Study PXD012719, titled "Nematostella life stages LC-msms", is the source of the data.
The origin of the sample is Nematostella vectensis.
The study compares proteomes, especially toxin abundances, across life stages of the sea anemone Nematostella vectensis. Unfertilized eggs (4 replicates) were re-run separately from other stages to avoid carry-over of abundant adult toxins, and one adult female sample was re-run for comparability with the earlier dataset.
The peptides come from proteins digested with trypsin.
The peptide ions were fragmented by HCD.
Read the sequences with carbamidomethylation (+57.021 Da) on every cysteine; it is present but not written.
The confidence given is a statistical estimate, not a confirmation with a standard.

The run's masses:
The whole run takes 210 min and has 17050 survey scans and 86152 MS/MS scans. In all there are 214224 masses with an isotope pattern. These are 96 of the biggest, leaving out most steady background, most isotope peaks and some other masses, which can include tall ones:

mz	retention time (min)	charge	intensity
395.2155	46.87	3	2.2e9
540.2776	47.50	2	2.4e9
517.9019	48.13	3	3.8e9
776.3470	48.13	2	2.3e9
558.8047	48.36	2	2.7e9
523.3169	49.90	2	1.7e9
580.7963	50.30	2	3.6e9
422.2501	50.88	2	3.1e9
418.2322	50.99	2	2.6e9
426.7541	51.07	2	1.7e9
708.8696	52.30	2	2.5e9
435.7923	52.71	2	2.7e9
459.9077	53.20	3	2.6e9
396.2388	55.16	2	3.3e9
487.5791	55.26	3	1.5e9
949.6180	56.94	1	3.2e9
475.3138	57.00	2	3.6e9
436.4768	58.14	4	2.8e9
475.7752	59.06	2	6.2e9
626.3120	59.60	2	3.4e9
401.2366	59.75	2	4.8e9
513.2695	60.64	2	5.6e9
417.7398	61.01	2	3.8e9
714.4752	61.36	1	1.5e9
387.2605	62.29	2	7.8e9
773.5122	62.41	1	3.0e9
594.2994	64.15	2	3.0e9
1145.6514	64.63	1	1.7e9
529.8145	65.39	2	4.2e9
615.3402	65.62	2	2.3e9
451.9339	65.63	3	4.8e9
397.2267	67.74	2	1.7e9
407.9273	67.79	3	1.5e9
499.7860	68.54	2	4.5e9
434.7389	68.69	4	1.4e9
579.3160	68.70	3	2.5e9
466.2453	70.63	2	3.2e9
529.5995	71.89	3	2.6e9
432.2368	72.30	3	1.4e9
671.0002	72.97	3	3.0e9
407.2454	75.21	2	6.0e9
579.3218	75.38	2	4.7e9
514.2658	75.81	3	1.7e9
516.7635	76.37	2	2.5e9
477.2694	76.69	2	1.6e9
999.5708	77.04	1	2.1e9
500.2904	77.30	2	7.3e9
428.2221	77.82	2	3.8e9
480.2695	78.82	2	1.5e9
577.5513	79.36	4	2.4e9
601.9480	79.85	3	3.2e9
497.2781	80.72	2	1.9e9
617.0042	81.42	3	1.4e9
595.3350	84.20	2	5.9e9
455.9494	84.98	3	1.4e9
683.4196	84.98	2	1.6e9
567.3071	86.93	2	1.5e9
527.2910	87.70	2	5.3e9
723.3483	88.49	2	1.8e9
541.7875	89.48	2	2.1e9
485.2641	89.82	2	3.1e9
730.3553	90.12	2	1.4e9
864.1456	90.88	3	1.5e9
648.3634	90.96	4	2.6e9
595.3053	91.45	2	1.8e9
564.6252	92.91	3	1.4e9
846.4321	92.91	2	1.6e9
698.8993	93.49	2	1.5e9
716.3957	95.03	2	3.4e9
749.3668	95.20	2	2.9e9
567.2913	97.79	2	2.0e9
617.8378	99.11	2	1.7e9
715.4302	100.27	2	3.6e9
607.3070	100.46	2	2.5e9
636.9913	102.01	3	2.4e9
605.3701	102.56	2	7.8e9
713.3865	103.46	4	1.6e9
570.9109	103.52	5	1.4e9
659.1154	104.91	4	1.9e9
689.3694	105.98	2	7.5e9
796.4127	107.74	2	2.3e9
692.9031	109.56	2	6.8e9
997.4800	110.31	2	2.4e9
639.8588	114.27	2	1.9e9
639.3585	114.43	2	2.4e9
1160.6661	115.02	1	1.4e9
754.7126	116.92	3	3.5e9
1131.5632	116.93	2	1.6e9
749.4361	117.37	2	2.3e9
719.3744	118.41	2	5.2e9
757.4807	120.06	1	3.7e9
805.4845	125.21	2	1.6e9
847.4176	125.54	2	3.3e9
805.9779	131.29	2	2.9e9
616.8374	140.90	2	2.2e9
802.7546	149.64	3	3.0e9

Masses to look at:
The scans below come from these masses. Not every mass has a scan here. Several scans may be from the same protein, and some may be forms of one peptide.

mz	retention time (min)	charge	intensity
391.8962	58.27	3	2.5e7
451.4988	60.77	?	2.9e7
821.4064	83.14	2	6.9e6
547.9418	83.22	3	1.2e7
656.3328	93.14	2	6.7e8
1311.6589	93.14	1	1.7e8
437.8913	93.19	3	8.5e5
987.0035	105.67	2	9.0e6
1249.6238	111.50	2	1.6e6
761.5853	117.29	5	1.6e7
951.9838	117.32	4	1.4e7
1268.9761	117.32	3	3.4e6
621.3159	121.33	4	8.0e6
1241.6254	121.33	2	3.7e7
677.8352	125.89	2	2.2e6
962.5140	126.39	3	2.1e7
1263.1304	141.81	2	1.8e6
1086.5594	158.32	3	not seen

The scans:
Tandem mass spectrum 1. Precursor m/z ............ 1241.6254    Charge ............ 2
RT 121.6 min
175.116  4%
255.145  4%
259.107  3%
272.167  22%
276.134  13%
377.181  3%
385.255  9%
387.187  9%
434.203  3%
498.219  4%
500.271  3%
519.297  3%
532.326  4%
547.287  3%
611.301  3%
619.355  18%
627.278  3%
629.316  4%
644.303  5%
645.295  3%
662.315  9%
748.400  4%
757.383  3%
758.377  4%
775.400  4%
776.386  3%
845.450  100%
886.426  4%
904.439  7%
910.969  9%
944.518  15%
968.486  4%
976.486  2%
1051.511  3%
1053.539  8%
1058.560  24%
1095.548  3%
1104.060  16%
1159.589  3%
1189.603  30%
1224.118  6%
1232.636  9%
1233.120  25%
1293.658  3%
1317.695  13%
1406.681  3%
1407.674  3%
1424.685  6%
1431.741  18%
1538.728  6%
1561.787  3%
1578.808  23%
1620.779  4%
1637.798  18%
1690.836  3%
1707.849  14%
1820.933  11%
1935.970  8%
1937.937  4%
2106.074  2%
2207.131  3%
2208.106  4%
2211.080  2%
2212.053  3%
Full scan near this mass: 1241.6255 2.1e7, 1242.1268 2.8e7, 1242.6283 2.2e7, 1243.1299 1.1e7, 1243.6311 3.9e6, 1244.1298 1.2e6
Peptide candidates:
#1 FQTGLDLEFNKMNVPESFLPR (confidence 0.99)
Fragment ions:
175.116  4% <unassigned>
255.145  4% <y2-NH3>
259.107  3% <b2-NH3>
272.167  22% <unassigned>
276.134  13% <b2>
377.181  3% <b3>
385.255  9% <y3>
387.187  9% <internal TGLD>
434.203  3% <b4>
498.219  4% <unassigned>
500.271  3% <unassigned>
519.297  3% <unassigned>
532.326  4% <y4>
547.287  3% <b5>
611.301  3% <unassigned>
619.355  18% <y5>
627.278  3% <unassigned>
629.316  4% <unassigned>
644.303  5% <b6-H2O>
645.295  3% <unassigned>
662.315  9% <b6>
748.400  4% <y6>
757.383  3% <b7-H2O>
758.377  4% <b7-NH3>
775.400  4% <b7>
776.386  3% <unassigned>
845.450  100% <y7>
886.426  4% <b8-H2O>
904.439  7% <b8>
910.969  9% <y15 2+>
944.518  15% <y8>
968.486  4% <y16 2+>
976.486  2% <unassigned>
1051.511  3% <b9>
1053.539  8% <y18 2+>
1058.560  24% <y9>
1095.548  3% <y19-NH3 2+>
1104.060  16% <y19 2+>
1159.589  3% <unassigned>
1189.603  30% <y10>
1224.118  6% <unassigned>
1232.636  9% <unassigned>
1233.120  25% <precursor-NH3 2+>
1293.658  3% <b11>
1317.695  13% <y11>
1406.681  3% <b12-H2O>
1407.674  3% <b12-NH3>
1424.685  6% <b12>
1431.741  18% <y12>
1538.728  6% <b13>
1561.787  3% <y13-NH3>
1578.808  23% <y13>
1620.779  4% <b14-NH3>
1637.798  18% <b14>
1690.836  3% <y14-NH3>
1707.849  14% <y14>
1820.933  11% <y15>
1935.970  8% <y16>
1937.937  4% <unassigned>
2106.074  2% <y18>
2207.131  3% <y19>
2208.106  4% <unassigned>
2211.080  2% <b19>
2212.053  3% <unassigned>

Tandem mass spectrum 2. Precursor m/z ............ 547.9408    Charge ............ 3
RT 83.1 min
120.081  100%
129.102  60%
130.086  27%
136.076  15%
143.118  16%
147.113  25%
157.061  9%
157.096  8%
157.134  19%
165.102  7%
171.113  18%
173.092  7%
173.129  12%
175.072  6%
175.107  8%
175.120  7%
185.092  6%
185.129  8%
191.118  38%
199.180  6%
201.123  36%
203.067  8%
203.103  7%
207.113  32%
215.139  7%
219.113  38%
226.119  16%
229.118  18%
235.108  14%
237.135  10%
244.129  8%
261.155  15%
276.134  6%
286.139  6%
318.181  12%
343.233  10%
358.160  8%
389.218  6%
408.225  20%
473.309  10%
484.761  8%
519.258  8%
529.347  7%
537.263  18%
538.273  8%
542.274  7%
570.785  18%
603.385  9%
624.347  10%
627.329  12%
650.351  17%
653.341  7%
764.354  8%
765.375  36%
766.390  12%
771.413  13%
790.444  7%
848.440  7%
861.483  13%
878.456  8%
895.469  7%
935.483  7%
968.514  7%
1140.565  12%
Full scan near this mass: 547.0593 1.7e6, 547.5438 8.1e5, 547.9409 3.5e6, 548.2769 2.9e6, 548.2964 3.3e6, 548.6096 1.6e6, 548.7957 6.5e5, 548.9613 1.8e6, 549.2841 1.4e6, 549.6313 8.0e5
Peptide candidates:
#1 SDKFQTGLDLEFNK (confidence 0.99)
Fragment ions:
120.081  100% <immonium F>
129.102  60% <y1-H2O>
130.086  27% <y1-NH3>
136.076  15% <unassigned>
143.118  16% <unassigned>
147.113  25% <y1>
157.061  9% <unassigned>
157.096  8% <unassigned>
157.134  19% <unassigned>
165.102  7% <unassigned>
171.113  18% <unassigned>
173.092  7% <unassigned>
173.129  12% <unassigned>
175.072  6% <a2>
175.107  8% <unassigned>
175.120  7% <unassigned>
185.092  6% <unassigned>
185.129  8% <unassigned>
191.118  38% <unassigned>
199.180  6% <unassigned>
201.123  36% <unassigned>
203.067  8% <b2>
203.103  7% <unassigned>
207.113  32% <unassigned>
215.139  7% <unassigned>
219.113  38% <unassigned>
226.119  16% <unassigned>
229.118  18% <unassigned>
235.108  14% <unassigned>
237.135  10% <unassigned>
244.129  8% <y2-NH3>
261.155  15% <y2>
276.134  6% <unassigned>
286.139  6% <internal GLD>
318.181  12% <unassigned>
343.233  10% <unassigned>
358.160  8% <internal DLE>
389.218  6% <unassigned>
408.225  20% <y3>
473.309  10% <unassigned>
484.761  8% <unassigned>
519.258  8% <y4-H2O>
529.347  7% <unassigned>
537.263  18% <y4>
538.273  8% <unassigned>
542.274  7% <precursor-NH3 3+>
570.785  18% <unassigned>
603.385  9% <unassigned>
624.347  10% <unassigned>
627.329  12% <unassigned>
650.351  17% <y5>
653.341  7% <unassigned>
764.354  8% <b7>
765.375  36% <y6>
766.390  12% <unassigned>
771.413  13% <unassigned>
790.444  7% <unassigned>
848.440  7% <unassigned>
861.483  13% <unassigned>
878.456  8% <y7>
895.469  7% <unassigned>
935.483  7% <y8>
968.514  7% <unassigned>
1140.565  12% <unassigned>

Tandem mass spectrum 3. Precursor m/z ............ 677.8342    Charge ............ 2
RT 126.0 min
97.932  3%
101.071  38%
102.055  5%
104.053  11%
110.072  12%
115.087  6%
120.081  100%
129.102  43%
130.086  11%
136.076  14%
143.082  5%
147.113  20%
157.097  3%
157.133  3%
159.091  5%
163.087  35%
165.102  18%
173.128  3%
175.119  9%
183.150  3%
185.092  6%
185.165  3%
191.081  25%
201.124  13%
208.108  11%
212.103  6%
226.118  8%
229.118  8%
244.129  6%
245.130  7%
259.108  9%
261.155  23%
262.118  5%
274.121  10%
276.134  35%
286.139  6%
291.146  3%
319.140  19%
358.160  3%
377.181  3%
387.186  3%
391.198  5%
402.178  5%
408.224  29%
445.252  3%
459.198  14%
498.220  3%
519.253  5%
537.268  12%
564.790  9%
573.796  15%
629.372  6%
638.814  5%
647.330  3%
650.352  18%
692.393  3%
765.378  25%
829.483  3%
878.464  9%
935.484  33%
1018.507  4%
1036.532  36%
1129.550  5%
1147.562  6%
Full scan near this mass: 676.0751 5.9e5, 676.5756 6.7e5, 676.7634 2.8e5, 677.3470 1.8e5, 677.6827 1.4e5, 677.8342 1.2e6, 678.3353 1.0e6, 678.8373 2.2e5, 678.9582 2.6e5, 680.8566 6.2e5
Relative to scan 2, this peptide measures about 287.15 Da lighter. The peaks in common include scan 2's y1, y2, y3, y4, y5, y6, y7 and y8.
Peptide candidates:
#1 [Carbamyl]-FQTGLDLEFNK (confidence 0.90)
Fragment ions:
97.932  3% <unassigned>
101.071  38% <immonium Q>
102.055  5% <immonium E>
104.053  11% <unassigned>
110.072  12% <unassigned>
115.087  6% <unassigned>
120.081  100% <immonium F>
129.102  43% <y1-H2O>
130.086  11% <y1-NH3>
136.076  14% <unassigned>
143.082  5% <unassigned>
147.113  20% <y1>
157.097  3% <unassigned>
157.133  3% <unassigned>
159.091  5% <unassigned>
163.087  35% <a1>
165.102  18% <unassigned>
173.128  3% <unassigned>
175.119  9% <unassigned>
183.150  3% <unassigned>
185.092  6% <unassigned>
185.165  3% <unassigned>
191.081  25% <b1>
201.124  13% <internal LD-CO>
208.108  11% <unassigned>
212.103  6% <unassigned>
226.118  8% <unassigned>
229.118  8% <internal LD>
244.129  6% <y2-NH3>
245.130  7% <unassigned>
259.108  9% <unassigned>
261.155  23% <y2>
262.118  5% <internal FN>
274.121  10% <unassigned>
276.134  35% <unassigned>
286.139  6% <internal GLD>
291.146  3% <a2>
319.140  19% <b2>
358.160  3% <internal DLE>
377.181  3% <unassigned>
387.186  3% <internal TGLD>
391.198  5% <y3-NH3>
402.178  5% <b3-H2O>
408.224  29% <y3>
445.252  3% <unassigned>
459.198  14% <b4-H2O>
498.220  3% <unassigned>
519.253  5% <y4-H2O>
537.268  12% <y4>
564.790  9% <unassigned>
573.796  15% <y10-H2O 2+>
629.372  6% <unassigned>
638.814  5% <unassigned>
647.330  3% <unassigned>
650.352  18% <y5>
692.393  3% <unassigned>
765.378  25% <y6>
829.483  3% <unassigned>
878.464  9% <y7>
935.484  33% <y8>
1018.507  4% <unassigned>
1036.532  36% <y9>
1129.550  5% <unassigned>
1147.562  6% <y10-NH3>

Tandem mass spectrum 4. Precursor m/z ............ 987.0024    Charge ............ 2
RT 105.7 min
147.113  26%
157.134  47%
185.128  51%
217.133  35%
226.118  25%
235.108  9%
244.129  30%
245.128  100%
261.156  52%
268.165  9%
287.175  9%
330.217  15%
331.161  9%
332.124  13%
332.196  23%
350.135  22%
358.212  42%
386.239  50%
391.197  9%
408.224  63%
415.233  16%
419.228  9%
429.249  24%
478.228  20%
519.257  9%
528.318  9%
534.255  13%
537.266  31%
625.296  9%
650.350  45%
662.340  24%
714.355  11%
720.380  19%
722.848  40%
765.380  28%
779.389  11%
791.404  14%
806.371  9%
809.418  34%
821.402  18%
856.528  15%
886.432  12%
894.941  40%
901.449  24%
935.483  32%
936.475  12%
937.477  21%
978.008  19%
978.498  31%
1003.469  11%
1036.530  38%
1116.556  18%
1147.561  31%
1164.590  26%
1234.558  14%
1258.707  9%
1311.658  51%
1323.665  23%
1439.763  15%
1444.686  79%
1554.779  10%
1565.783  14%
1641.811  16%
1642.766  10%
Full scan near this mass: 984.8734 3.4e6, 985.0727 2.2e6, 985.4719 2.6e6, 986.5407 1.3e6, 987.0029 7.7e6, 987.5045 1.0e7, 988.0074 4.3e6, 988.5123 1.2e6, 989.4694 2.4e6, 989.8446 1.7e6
Relative to scan 2, this peptide measures about 331.19 Da heavier. Shared peaks include scan 2's y1, y2, y3, y4, y5, y6 and y8. Moved by the same mass: that scan's b2 to 534.255 (b5 here).
Peptide candidates:
#1 AIFSDKFQTGLDLEFNK (confidence 0.99)
Fragment ions:
147.113  26% <y1>
157.134  47% <a2>
185.128  51% <b2>
217.133  35% <unassigned>
226.118  25% <unassigned>
235.108  9% <internal FS>
244.129  30% <y2-NH3>
245.128  100% <unassigned>
261.156  52% <y2>
268.165  9% <unassigned>
287.175  9% <unassigned>
330.217  15% <unassigned>
331.161  9% <internal SDK>
332.124  13% <internal FSD-H2O>
332.196  23% <b3>
350.135  22% <internal FSD>
358.212  42% <unassigned>
386.239  50% <unassigned>
391.197  9% <y3-NH3>
408.224  63% <y3>
415.233  16% <unassigned>
419.228  9% <b4>
429.249  24% <unassigned>
478.228  20% <internal FSDK>
519.257  9% <y4-H2O>
528.318  9% <unassigned>
534.255  13% <b5>
537.266  31% <y4>
625.296  9% <unassigned>
650.350  45% <y5>
662.340  24% <unassigned>
714.355  11% <unassigned>
720.380  19% <y12 2+>
722.848  40% <unassigned>
765.380  28% <y6>
779.389  11% <unassigned>
791.404  14% <b7-H2O>
806.371  9% <unassigned>
809.418  34% <b7>
821.402  18% <y14 2+>
856.528  15% <unassigned>
886.432  12% <y15-NH3 2+>
894.941  40% <y15 2+>
901.449  24% <unassigned>
935.483  32% <y8>
936.475  12% <unassigned>
937.477  21% <b8>
978.008  19% <precursor-H2O 2+>
978.498  31% <precursor-NH3 2+>
1003.469  11% <unassigned>
1036.530  38% <y9>
1116.556  18% <unassigned>
1147.561  31% <y10-NH3>
1164.590  26% <y10>
1234.558  14% <unassigned>
1258.707  9% <unassigned>
1311.658  51% <y11>
1323.665  23% <b12>
1439.763  15% <y12>
1444.686  79% <unassigned>
1554.779  10% <y13>
1565.783  14% <b14>
1641.811  16% <y14>
1642.766  10% <unassigned>

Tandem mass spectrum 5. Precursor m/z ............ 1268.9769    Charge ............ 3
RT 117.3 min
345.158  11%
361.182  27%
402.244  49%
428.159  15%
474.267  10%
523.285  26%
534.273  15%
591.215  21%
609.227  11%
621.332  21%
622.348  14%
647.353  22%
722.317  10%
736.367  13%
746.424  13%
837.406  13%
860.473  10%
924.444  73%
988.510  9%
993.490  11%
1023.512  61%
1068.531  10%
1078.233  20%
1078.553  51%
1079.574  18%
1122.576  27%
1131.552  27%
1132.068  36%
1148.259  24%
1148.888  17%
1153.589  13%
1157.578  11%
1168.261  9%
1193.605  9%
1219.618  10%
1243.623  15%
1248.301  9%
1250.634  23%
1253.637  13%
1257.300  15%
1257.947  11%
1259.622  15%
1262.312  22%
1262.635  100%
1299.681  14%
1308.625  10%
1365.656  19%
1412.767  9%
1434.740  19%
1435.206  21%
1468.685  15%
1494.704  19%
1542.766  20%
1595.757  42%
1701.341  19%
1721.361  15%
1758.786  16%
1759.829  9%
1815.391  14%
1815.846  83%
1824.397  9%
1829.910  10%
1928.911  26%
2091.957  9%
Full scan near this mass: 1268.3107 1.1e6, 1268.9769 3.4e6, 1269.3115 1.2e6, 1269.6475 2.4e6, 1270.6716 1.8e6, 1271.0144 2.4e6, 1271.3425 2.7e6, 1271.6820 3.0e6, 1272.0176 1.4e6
Peptide candidates:
#1 MNVPESFLPRNMNANLRMQFLGYHLNIAEVGAR isolated at M+2 (confidence 0.35)
#2 MNVPESFLPRN[Deamidated]MNANLRMQFLGYHLNIAEVGAR isolated at M+1 (confidence 0.15)
#3 MNVPESFLPRNMN[Deamidated]ANLRMQFLGYHLNIAEVGAR isolated at M+1 (confidence 0.05)
Deamidation and a 13C precursor both add about 1 Da.
Fragment ions, taking the likeliest candidate:
345.158  11% <b3>
361.182  27% <unassigned>
402.244  49% <y4>
428.159  15% <unassigned>
474.267  10% <unassigned>
523.285  26% <unassigned>
534.273  15% <unassigned>
591.215  21% <unassigned>
609.227  11% <unassigned>
621.332  21% <unassigned>
622.348  14% <unassigned>
647.353  22% <unassigned>
722.317  10% <unassigned>
736.367  13% <unassigned>
746.424  13% <unassigned>
837.406  13% <unassigned>
860.473  10% <unassigned>
924.444  73% <unassigned>
988.510  9% <unassigned>
993.490  11% <unassigned>
1023.512  61% <unassigned>
1068.531  10% <unassigned>
1078.233  20% <unassigned>
1078.553  51% <unassigned>
1079.574  18% <y10>
1122.576  27% <unassigned>
1131.552  27% <unassigned>
1132.068  36% <unassigned>
1148.259  24% <unassigned>
1148.888  17% <unassigned>
1153.589  13% <b10-H2O>
1157.578  11% <unassigned>
1168.261  9% <unassigned>
1193.605  9% <unassigned>
1219.618  10% <unassigned>
1243.623  15% <b21-H2O 2+>
1248.301  9% <unassigned>
1250.634  23% <y22-H2O 2+>
1253.637  13% <unassigned>
1257.300  15% <unassigned>
1257.947  11% <unassigned>
1259.622  15% <y22 2+>
1262.312  22% <precursor-H2O 3+>
1262.635  100% <precursor-NH3 3+>
1299.681  14% <y12>
1308.625  10% <unassigned>
1365.656  19% <unassigned>
1412.767  9% <y13>
1434.740  19% <y25-NH3 2+>
1435.206  21% <unassigned>
1468.685  15% <unassigned>
1494.704  19% <unassigned>
1542.766  20% <unassigned>
1595.757  42% <unassigned>
1701.341  19% <b29 2+>
1721.361  15% <y30-NH3 2+>
1758.786  16% <unassigned>
1759.829  9% <unassigned>
1815.391  14% <unassigned>
1815.846  83% <unassigned>
1824.397  9% <unassigned>
1829.910  10% <unassigned>
1928.911  26% <unassigned>
2091.957  9% <unassigned>

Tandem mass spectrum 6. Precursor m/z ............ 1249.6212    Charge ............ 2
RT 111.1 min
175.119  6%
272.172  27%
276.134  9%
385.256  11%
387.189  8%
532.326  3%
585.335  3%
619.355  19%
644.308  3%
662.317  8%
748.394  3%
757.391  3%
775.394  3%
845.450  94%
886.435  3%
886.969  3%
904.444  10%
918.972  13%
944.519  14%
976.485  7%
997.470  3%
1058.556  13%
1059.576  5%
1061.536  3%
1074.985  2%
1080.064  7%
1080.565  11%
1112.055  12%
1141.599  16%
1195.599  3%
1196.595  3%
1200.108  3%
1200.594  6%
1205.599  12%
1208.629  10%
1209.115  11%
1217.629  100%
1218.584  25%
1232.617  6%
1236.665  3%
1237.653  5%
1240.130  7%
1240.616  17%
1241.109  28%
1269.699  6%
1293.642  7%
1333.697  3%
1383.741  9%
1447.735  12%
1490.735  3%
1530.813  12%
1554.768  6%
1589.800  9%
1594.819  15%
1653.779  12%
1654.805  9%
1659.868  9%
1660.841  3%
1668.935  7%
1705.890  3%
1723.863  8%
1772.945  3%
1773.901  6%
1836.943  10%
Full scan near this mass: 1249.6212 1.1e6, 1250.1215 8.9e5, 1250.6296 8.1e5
Against scan 1, this peptide measures about 15.99 Da heavier. Recurring here: scan 1's b11, y3, y4, y5, y6, y7, y8 and y9. Shifted by that mass: scan 1's b14 to 1653.779, y10 to 1205.599, y11 to 1333.697, y12 to 1447.735, y13 to 1594.819.
Peptide candidates:
#1 FQTGLDLEFNKM[Oxidation]NVPESFLPR (confidence 0.99)
Fragment ions:
175.119  6% <y1>
272.172  27% <y2>
276.134  9% <b2>
385.256  11% <y3>
387.189  8% <internal TGLD>
532.326  3% <y4>
585.335  3% <unassigned>
619.355  19% <y5>
644.308  3% <b6-H2O>
662.317  8% <b6>
748.394  3% <y6>
757.391  3% <b7-H2O>
775.394  3% <b7>
845.450  94% <y7>
886.435  3% <b8-H2O>
886.969  3% <y15-CH4SO 2+>
904.444  10% <b8>
918.972  13% <y15 2+>
944.519  14% <y8>
976.485  7% <y16 2+>
997.470  3% <unassigned>
1058.556  13% <y9>
1059.576  5% <unassigned>
1061.536  3% <y18 2+>
1074.985  2% <unassigned>
1080.064  7% <y19-CH4SO 2+>
1080.565  11% <y19-CH4SO 2+ isotope>
1112.055  12% <y19 2+>
1141.599  16% <y10-CH4SO>
1195.599  3% <unassigned>
1196.595  3% <unassigned>
1200.108  3% <unassigned>
1200.594  6% <unassigned>
1205.599  12% <y10>
1208.629  10% <unassigned>
1209.115  11% <unassigned>
1217.629  100% <precursor-CH4SO 2+>
1218.584  25% <unassigned>
1232.617  6% <unassigned>
1236.665  3% <unassigned>
1237.653  5% <unassigned>
1240.130  7% <unassigned>
1240.616  17% <precursor-H2O 2+>
1241.109  28% <precursor-NH3 2+>
1269.699  6% <y11-CH4SO>
1293.642  7% <b11>
1333.697  3% <y11>
1383.741  9% <y12-CH4SO>
1447.735  12% <y12>
1490.735  3% <b13-CH4SO>
1530.813  12% <y13-CH4SO>
1554.768  6% <unassigned>
1589.800  9% <b14-CH4SO>
1594.819  15% <y13>
1653.779  12% <b14>
1654.805  9% <unassigned>
1659.868  9% <unassigned>
1660.841  3% <unassigned>
1668.935  7% <unassigned>
1705.890  3% <unassigned>
1723.863  8% <y14>
1772.945  3% <y15-CH4SO>
1773.901  6% <unassigned>
1836.943  10% <y15>

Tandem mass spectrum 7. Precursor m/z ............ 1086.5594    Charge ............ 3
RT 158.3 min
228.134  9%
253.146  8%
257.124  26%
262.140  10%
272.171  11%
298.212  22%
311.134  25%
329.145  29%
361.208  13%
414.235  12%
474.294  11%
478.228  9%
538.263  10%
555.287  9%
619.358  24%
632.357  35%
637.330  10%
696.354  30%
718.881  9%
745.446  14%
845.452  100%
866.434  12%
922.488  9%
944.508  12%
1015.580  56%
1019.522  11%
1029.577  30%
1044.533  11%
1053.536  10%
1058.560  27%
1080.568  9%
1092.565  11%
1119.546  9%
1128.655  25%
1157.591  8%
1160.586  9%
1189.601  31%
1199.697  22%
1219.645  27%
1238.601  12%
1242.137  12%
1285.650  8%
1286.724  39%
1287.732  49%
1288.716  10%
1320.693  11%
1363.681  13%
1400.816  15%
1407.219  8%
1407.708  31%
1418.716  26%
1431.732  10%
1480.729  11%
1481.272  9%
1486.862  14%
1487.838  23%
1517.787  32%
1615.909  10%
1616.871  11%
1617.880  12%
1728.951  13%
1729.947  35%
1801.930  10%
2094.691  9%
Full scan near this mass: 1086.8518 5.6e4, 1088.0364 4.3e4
Relative to scan 1, the neutral mass is about 775.42 Da heavier. Recurring here: that scan's y5, y7, y8, y9, y10, y12 and y18 2+.
Peptide candidates:
#1 LAIFSDKFQ[Deamidated]TGLDLEFNKMNVPESFLPR (confidence 0.70)
#2 LAIFSDKFQTGLDLEFNKMNVPESFLPR isolated at M+1 (confidence 0.10)
#3 LAIFSDKFQTGLDLEFN[Deamidated]KMNVPESFLPR (confidence 0.05)
Fragment ions, taking the likeliest candidate:
228.134  9% <unassigned>
253.146  8% <unassigned>
257.124  26% <unassigned>
262.140  10% <unassigned>
272.171  11% <y2>
298.212  22% <b3>
311.134  25% <unassigned>
329.145  29% <unassigned>
361.208  13% <unassigned>
414.235  12% <unassigned>
474.294  11% <unassigned>
478.228  9% <internal FSDK>
538.263  10% <unassigned>
555.287  9% <unassigned>
619.358  24% <y5>
632.357  35% <unassigned>
637.330  10% <unassigned>
696.354  30% <unassigned>
718.881  9% <unassigned>
745.446  14% <unassigned>
845.452  100% <y7>
866.434  12% <unassigned>
922.488  9% <b8>
944.508  12% <y8>
1015.580  56% <unassigned>
1019.522  11% <unassigned>
1029.577  30% <unassigned>
1044.533  11% <y18-H2O 2+>
1053.536  10% <y18 2+>
1058.560  27% <y9>
1080.568  9% <precursor-H2O 3+>
1092.565  11% <unassigned>
1119.546  9% <unassigned>
1128.655  25% <unassigned>
1157.591  8% <b20 2+>
1160.586  9% <unassigned>
1189.601  31% <y10>
1199.697  22% <unassigned>
1219.645  27% <unassigned>
1238.601  12% <unassigned>
1242.137  12% <y21 2+>
1285.650  8% <unassigned>
1286.724  39% <unassigned>
1287.732  49% <unassigned>
1288.716  10% <unassigned>
1320.693  11% <unassigned>
1363.681  13% <b24 2+>
1400.816  15% <unassigned>
1407.219  8% <y24 2+>
1407.708  31% <unassigned>
1418.716  26% <unassigned>
1431.732  10% <y12>
1480.729  11% <y25 2+>
1481.272  9% <unassigned>
1486.862  14% <unassigned>
1487.838  23% <unassigned>
1517.787  32% <unassigned>
1615.909  10% <unassigned>
1616.871  11% <unassigned>
1617.880  12% <unassigned>
1728.951  13% <unassigned>
1729.947  35% <unassigned>
1801.930  10% <unassigned>
2094.691  9% <unassigned>

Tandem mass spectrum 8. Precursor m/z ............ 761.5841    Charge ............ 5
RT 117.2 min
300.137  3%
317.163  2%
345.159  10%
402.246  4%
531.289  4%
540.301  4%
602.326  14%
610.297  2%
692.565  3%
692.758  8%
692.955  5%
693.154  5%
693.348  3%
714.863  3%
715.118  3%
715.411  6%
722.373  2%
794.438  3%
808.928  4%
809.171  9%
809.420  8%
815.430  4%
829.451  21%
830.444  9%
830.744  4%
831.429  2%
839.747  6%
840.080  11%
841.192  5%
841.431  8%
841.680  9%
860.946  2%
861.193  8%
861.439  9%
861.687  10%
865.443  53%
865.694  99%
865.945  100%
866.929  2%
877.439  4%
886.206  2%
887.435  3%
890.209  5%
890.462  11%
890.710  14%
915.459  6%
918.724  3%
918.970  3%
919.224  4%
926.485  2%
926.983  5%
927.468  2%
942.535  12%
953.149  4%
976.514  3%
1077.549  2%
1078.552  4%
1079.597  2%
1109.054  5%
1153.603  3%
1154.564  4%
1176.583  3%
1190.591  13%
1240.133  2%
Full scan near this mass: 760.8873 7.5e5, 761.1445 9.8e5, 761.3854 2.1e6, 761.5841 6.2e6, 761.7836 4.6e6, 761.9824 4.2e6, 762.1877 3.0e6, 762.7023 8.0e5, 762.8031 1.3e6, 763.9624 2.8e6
Peptide candidates:
#1 MNVPESFLPRNMN[Deamidated]ANLRMQFLGYHLNIAEVGAR (confidence 0.25)
#2 MNVPESFLPRN[Deamidated]MNANLRMQFLGYHLNIAEVGAR (confidence 0.25)
#3 MNVPESFLPRNMNAN[Deamidated]LRMQFLGYHLNIAEVGAR (confidence 0.20)
#4 MNVPESFLPRNMNANLRMQFLGYHLNIAEVGAR isolated at M+1 (confidence 0.10)
Deamidation and a 13C precursor both add about 1 Da.
Fragment ions, taking the likeliest candidate:
300.137  3% <unassigned>
317.163  2% <a3>
345.159  10% <b3>
402.246  4% <y4>
531.289  4% <y5>
540.301  4% <y10 2+>
602.326  14% <y6>
610.297  2% <unassigned>
692.565  3% <unassigned>
692.758  8% <y30 5+>
692.955  5% <y30 5+ isotope>
693.154  5% <y30 5+ 2nd isotope>
693.348  3% <unassigned>
714.863  3% <unassigned>
715.118  3% <unassigned>
715.411  6% <y7>
722.373  2% <unassigned>
794.438  3% <unassigned>
808.928  4% <unassigned>
809.171  9% <unassigned>
809.420  8% <unassigned>
815.430  4% <unassigned>
829.451  21% <y8>
830.444  9% <unassigned>
830.744  4% <unassigned>
831.429  2% <unassigned>
839.747  6% <unassigned>
840.080  11% <unassigned>
841.192  5% <unassigned>
841.431  8% <unassigned>
841.680  9% <unassigned>
860.946  2% <unassigned>
861.193  8% <unassigned>
861.439  9% <unassigned>
861.687  10% <unassigned>
865.443  53% <unassigned>
865.694  99% <unassigned>
865.945  100% <unassigned>
866.929  2% <unassigned>
877.439  4% <unassigned>
886.206  2% <unassigned>
887.435  3% <unassigned>
890.209  5% <unassigned>
890.462  11% <unassigned>
890.710  14% <unassigned>
915.459  6% <unassigned>
918.724  3% <unassigned>
918.970  3% <unassigned>
919.224  4% <unassigned>
926.485  2% <unassigned>
926.983  5% <unassigned>
927.468  2% <unassigned>
942.535  12% <y9>
953.149  4% <unassigned>
976.514  3% <unassigned>
1077.549  2% <unassigned>
1078.552  4% <y28 3+>
1079.597  2% <y10>
1109.054  5% <unassigned>
1153.603  3% <unassigned>
1154.564  4% <b10-NH3>
1176.583  3% <unassigned>
1190.591  13% <unassigned>
1240.133  2% <unassigned>

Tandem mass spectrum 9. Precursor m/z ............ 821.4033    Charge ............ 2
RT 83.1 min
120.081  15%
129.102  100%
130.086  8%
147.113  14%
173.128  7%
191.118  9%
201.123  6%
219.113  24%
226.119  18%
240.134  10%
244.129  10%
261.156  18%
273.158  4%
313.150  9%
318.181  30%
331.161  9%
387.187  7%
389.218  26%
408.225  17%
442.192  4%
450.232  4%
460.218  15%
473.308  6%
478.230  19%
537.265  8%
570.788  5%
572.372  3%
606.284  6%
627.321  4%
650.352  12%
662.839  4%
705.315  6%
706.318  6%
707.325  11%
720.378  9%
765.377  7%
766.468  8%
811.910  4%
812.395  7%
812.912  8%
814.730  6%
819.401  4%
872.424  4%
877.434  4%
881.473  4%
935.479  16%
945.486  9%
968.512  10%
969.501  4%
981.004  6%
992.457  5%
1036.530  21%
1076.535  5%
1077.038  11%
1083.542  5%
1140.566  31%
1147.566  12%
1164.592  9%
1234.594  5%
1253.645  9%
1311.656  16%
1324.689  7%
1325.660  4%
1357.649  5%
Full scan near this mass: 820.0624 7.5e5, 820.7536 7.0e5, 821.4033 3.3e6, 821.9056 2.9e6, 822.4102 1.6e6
Same neutral mass as scan 2, at another charge and at about the same time. The peaks in common include that scan's y1, y2, y3, y4, y5, y6 and y8.
Peptide candidates:
#1 SDKFQTGLDLEFNK (confidence 0.90)
Fragment ions:
120.081  15% <immonium F>
129.102  100% <y1-H2O>
130.086  8% <y1-NH3>
147.113  14% <y1>
173.128  7% <unassigned>
191.118  9% <unassigned>
201.123  6% <unassigned>
219.113  24% <unassigned>
226.119  18% <unassigned>
240.134  10% <unassigned>
244.129  10% <y2-NH3>
261.156  18% <y2>
273.158  4% <unassigned>
313.150  9% <b3-H2O>
318.181  30% <unassigned>
331.161  9% <b3>
387.187  7% <internal TGLD>
389.218  26% <unassigned>
408.225  17% <y3>
442.192  4% <unassigned>
450.232  4% <a4>
460.218  15% <b4-H2O>
473.308  6% <unassigned>
478.230  19% <b4>
537.265  8% <y4>
570.788  5% <unassigned>
572.372  3% <unassigned>
606.284  6% <b5>
627.321  4% <unassigned>
650.352  12% <y5>
662.839  4% <unassigned>
705.315  6% <unassigned>
706.318  6% <unassigned>
707.325  11% <b6>
720.378  9% <y12 2+>
765.377  7% <y6>
766.468  8% <unassigned>
811.910  4% <unassigned>
812.395  7% <precursor-H2O 2+>
812.912  8% <unassigned>
814.730  6% <unassigned>
819.401  4% <unassigned>
872.424  4% <unassigned>
877.434  4% <b8>
881.473  4% <unassigned>
935.479  16% <y8>
945.486  9% <unassigned>
968.512  10% <unassigned>
969.501  4% <unassigned>
981.004  6% <unassigned>
992.457  5% <b9>
1036.530  21% <y9>
1076.535  5% <unassigned>
1077.038  11% <unassigned>
1083.542  5% <unassigned>
1140.566  31% <unassigned>
1147.566  12% <y10-NH3>
1164.592  9% <y10>
1234.594  5% <b11>
1253.645  9% <unassigned>
1311.656  16% <y11>
1324.689  7% <unassigned>
1325.660  4% <unassigned>
1357.649  5% <unassigned>

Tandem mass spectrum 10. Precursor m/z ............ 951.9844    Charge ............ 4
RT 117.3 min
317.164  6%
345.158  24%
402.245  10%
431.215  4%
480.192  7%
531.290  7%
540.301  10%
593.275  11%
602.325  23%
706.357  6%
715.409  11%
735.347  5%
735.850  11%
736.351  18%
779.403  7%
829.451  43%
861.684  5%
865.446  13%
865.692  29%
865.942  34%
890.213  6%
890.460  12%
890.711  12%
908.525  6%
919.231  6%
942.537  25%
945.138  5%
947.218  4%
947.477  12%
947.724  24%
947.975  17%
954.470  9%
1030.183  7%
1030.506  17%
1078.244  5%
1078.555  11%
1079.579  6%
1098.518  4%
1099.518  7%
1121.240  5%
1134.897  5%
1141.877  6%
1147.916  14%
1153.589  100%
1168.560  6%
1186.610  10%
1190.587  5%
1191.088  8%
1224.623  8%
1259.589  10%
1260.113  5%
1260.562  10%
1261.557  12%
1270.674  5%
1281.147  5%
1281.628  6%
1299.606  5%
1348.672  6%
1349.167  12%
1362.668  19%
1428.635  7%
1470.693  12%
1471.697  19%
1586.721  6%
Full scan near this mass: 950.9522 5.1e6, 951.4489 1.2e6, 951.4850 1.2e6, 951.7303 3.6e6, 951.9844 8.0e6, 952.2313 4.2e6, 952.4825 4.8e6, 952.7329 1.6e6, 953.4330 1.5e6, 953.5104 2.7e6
Peptide candidates:
#1 MNVPESFLPRNMNANLRMQFLGYHLNIAEVGAR isolated at M+2 (confidence 0.85)
Fragment ions:
317.164  6% <a3>
345.158  24% <b3>
402.245  10% <y4>
431.215  4% <unassigned>
480.192  7% <unassigned>
531.290  7% <y5>
540.301  10% <y10 2+>
593.275  11% <unassigned>
602.325  23% <y6>
706.357  6% <unassigned>
715.409  11% <y7>
735.347  5% <unassigned>
735.850  11% <unassigned>
736.351  18% <unassigned>
779.403  7% <unassigned>
829.451  43% <y8>
861.684  5% <unassigned>
865.446  13% <y30 4+>
865.692  29% <y30 4+ isotope>
865.942  34% <y30 4+ 2nd isotope>
890.213  6% <y31 4+>
890.460  12% <y31 4+ isotope>
890.711  12% <y31 4+ 2nd isotope>
908.525  6% <unassigned>
919.231  6% <unassigned>
942.537  25% <y9>
945.138  5% <unassigned>
947.218  4% <precursor-NH3 4+>
947.477  12% <precursor-NH3 4+ isotope>
947.724  24% <precursor-NH3 4+ 2nd isotope>
947.975  17% <precursor-NH3 4+ 3rd isotope>
954.470  9% <b24 3+>
1030.183  7% <b26 3+>
1030.506  17% <unassigned>
1078.244  5% <unassigned>
1078.555  11% <unassigned>
1079.579  6% <y10>
1098.518  4% <unassigned>
1099.518  7% <unassigned>
1121.240  5% <y29 3+>
1134.897  5% <unassigned>
1141.877  6% <unassigned>
1147.916  14% <unassigned>
1153.589  100% <y30 3+>
1168.560  6% <unassigned>
1186.610  10% <unassigned>
1190.587  5% <unassigned>
1191.088  8% <unassigned>
1224.623  8% <y32 3+>
1259.589  10% <unassigned>
1260.113  5% <unassigned>
1260.562  10% <unassigned>
1261.557  12% <unassigned>
1270.674  5% <unassigned>
1281.147  5% <b22 2+>
1281.628  6% <unassigned>
1299.606  5% <unassigned>
1348.672  6% <unassigned>
1349.167  12% <unassigned>
1362.668  19% <b23 2+>
1428.635  7% <unassigned>
1470.693  12% <unassigned>
1471.697  19% <unassigned>
1586.721  6% <unassigned>

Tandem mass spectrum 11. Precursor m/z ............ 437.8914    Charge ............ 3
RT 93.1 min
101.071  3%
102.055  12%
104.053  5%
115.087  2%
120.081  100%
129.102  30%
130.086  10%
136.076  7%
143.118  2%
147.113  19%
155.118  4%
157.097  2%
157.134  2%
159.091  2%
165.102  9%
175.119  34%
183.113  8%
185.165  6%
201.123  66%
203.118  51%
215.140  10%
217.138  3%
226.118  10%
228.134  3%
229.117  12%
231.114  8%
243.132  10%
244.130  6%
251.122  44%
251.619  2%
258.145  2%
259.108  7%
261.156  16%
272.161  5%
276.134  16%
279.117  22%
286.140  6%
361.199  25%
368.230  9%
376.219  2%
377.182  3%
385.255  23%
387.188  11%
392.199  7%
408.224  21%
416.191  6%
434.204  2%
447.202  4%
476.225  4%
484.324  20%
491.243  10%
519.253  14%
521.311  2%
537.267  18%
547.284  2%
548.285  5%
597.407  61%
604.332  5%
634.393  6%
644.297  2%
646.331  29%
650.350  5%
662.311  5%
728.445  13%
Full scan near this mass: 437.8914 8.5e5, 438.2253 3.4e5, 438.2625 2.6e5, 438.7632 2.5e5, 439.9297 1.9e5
Against scan 3, this peptide measures about 43.00 Da lighter. The peaks in common include scan 3's y1, y2, y3, y4 and y5. Moved by the same mass: scan 3's b2 to 276.134.
Peptide candidates:
#1 FQTGLDLEFNK (confidence 0.99)
Fragment ions:
101.071  3% <immonium Q>
102.055  12% <immonium E>
104.053  5% <unassigned>
115.087  2% <unassigned>
120.081  100% <immonium F>
129.102  30% <y1-H2O>
130.086  10% <y1-NH3>
136.076  7% <unassigned>
143.118  2% <unassigned>
147.113  19% <y1>
155.118  4% <unassigned>
157.097  2% <unassigned>
157.134  2% <unassigned>
159.091  2% <unassigned>
165.102  9% <unassigned>
175.119  34% <unassigned>
183.113  8% <unassigned>
185.165  6% <unassigned>
201.123  66% <unassigned>
203.118  51% <unassigned>
215.140  10% <unassigned>
217.138  3% <unassigned>
226.118  10% <unassigned>
228.134  3% <unassigned>
229.117  12% <unassigned>
231.114  8% <unassigned>
243.132  10% <unassigned>
244.130  6% <y2-NH3>
251.122  44% <unassigned>
251.619  2% <unassigned>
258.145  2% <unassigned>
259.108  7% <b2-NH3>
261.156  16% <y2>
272.161  5% <internal TGL>
276.134  16% <b2>
279.117  22% <unassigned>
286.140  6% <internal GLD>
361.199  25% <unassigned>
368.230  9% <unassigned>
376.219  2% <unassigned>
377.182  3% <b3>
385.255  23% <unassigned>
387.188  11% <internal TGLD>
392.199  7% <unassigned>
408.224  21% <y3>
416.191  6% <b4-H2O>
434.204  2% <b4>
447.202  4% <unassigned>
476.225  4% <unassigned>
484.324  20% <unassigned>
491.243  10% <unassigned>
519.253  14% <y4-H2O>
521.311  2% <unassigned>
537.267  18% <y4>
547.284  2% <b5>
548.285  5% <unassigned>
597.407  61% <unassigned>
604.332  5% <unassigned>
634.393  6% <unassigned>
644.297  2% <b6-H2O>
646.331  29% <unassigned>
650.350  5% <y5>
662.311  5% <b6>
728.445  13% <unassigned>

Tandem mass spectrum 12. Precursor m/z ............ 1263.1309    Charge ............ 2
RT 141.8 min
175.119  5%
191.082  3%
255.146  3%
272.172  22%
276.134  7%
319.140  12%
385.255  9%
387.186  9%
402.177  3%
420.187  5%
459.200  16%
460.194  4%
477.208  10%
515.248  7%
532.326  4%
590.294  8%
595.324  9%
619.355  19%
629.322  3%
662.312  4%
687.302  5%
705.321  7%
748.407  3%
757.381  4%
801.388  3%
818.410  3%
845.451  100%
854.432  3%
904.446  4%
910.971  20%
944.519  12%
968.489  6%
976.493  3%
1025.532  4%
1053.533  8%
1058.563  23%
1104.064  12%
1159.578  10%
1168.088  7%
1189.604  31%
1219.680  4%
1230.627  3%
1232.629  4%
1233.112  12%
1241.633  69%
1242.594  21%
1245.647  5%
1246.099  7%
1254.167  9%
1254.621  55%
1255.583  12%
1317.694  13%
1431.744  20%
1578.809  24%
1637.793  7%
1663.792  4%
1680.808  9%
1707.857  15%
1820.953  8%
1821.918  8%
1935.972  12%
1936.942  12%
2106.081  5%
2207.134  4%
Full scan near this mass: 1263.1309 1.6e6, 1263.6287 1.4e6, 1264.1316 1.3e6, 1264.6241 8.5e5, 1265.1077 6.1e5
Relative to scan 1, the neutral mass is about 43.01 Da heavier. The peaks in common include that scan's y15, y15 2+, y16, y16 2+, y18, y18 2+, y19 and y19 2+. Shifted by that mass: scan 1's b2 to 319.140, b3 to 420.187, b4 to 477.208, b5 to 590.294, b6 to 705.321.
Peptide candidates:
#1 [Carbamyl]-FQTGLDLEFNKMNVPESFLPR (confidence 0.80)
Fragment ions:
175.119  5% <y1>
191.082  3% <b1>
255.146  3% <y2-NH3>
272.172  22% <y2>
276.134  7% <unassigned>
319.140  12% <b2>
385.255  9% <y3>
387.186  9% <internal TGLD>
402.177  3% <b3-H2O>
420.187  5% <b3>
459.200  16% <b4-H2O>
460.194  4% <unassigned>
477.208  10% <b4>
515.248  7% <unassigned>
532.326  4% <y4>
590.294  8% <b5>
595.324  9% <unassigned>
619.355  19% <y5>
629.322  3% <unassigned>
662.312  4% <unassigned>
687.302  5% <b6-H2O>
705.321  7% <b6>
748.407  3% <y6>
757.381  4% <unassigned>
801.388  3% <b7-NH3>
818.410  3% <b7>
845.451  100% <y7>
854.432  3% <y14 2+>
904.446  4% <unassigned>
910.971  20% <y15 2+>
944.519  12% <y8>
968.489  6% <y16 2+>
976.493  3% <unassigned>
1025.532  4% <unassigned>
1053.533  8% <y18 2+>
1058.563  23% <y9>
1104.064  12% <y19 2+>
1159.578  10% <y20-NH3 2+>
1168.088  7% <y20 2+>
1189.604  31% <y10>
1219.680  4% <unassigned>
1230.627  3% <unassigned>
1232.629  4% <unassigned>
1233.112  12% <unassigned>
1241.633  69% <unassigned>
1242.594  21% <unassigned>
1245.647  5% <unassigned>
1246.099  7% <unassigned>
1254.167  9% <unassigned>
1254.621  55% <precursor-NH3 2+>
1255.583  12% <unassigned>
1317.694  13% <y11>
1431.744  20% <y12>
1578.809  24% <y13>
1637.793  7% <unassigned>
1663.792  4% <b14-NH3>
1680.808  9% <b14>
1707.857  15% <y14>
1820.953  8% <y15>
1821.918  8% <unassigned>
1935.972  12% <y16>
1936.942  12% <unassigned>
2106.081  5% <y18>
2207.134  4% <y19>

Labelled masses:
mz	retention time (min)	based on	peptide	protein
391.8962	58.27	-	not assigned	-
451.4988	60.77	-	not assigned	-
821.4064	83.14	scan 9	SDKFQTGLDLEFNK	Vitellogenin (A7S177)
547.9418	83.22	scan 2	SDKFQTGLDLEFNK	Vitellogenin (A7S177)
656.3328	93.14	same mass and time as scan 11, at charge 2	FQTGLDLEFNK	Vitellogenin (A7S177)
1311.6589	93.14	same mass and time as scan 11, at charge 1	FQTGLDLEFNK	Vitellogenin (A7S177)
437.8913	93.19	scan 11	FQTGLDLEFNK	Vitellogenin (A7S177)
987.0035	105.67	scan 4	AIFSDKFQTGLDLEFNK	Vitellogenin (A7S177)
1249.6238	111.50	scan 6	FQTGLDLEFNKM[Oxidation]NVPESFLPR	Vitellogenin (A7S177)
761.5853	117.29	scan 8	MNVPESFLPRNMN[Deamidated]ANLRMQFLGYHLNIAEVGAR (only a guess)	Vitellogenin (A7S177), if the peptide is right
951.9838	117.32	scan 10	MNVPESFLPRNMNANLRMQFLGYHLNIAEVGAR isolated at M+2	Vitellogenin (A7S177)
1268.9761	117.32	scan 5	MNVPESFLPRNMNANLRMQFLGYHLNIAEVGAR isolated at M+2 (only a guess)	Vitellogenin (A7S177), if the peptide is right
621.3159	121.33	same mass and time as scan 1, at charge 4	FQTGLDLEFNKMNVPESFLPR	Vitellogenin (A7S177)
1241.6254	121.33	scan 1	FQTGLDLEFNKMNVPESFLPR	Vitellogenin (A7S177)
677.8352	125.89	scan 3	[Carbamyl]-FQTGLDLEFNK	Vitellogenin (A7S177)
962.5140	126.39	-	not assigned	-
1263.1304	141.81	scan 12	[Carbamyl]-FQTGLDLEFNKMNVPESFLPR (uncertain)	Vitellogenin (A7S177), if the peptide is right
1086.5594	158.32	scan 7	LAIFSDKFQ[Deamidated]TGLDLEFNKMNVPESFLPR (modification uncertain)	Vitellogenin (A7S177)

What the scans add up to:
- Scans 1, 2, 3, 4, 6, 7, 9, 10 and 11: 6 peptides of Vitellogenin (NEMVEDRAFT_v1g205229, A7S177). These scans cover residues 717-767 of its 1488 residues. Scans 5, 8 and 12 may belong here too.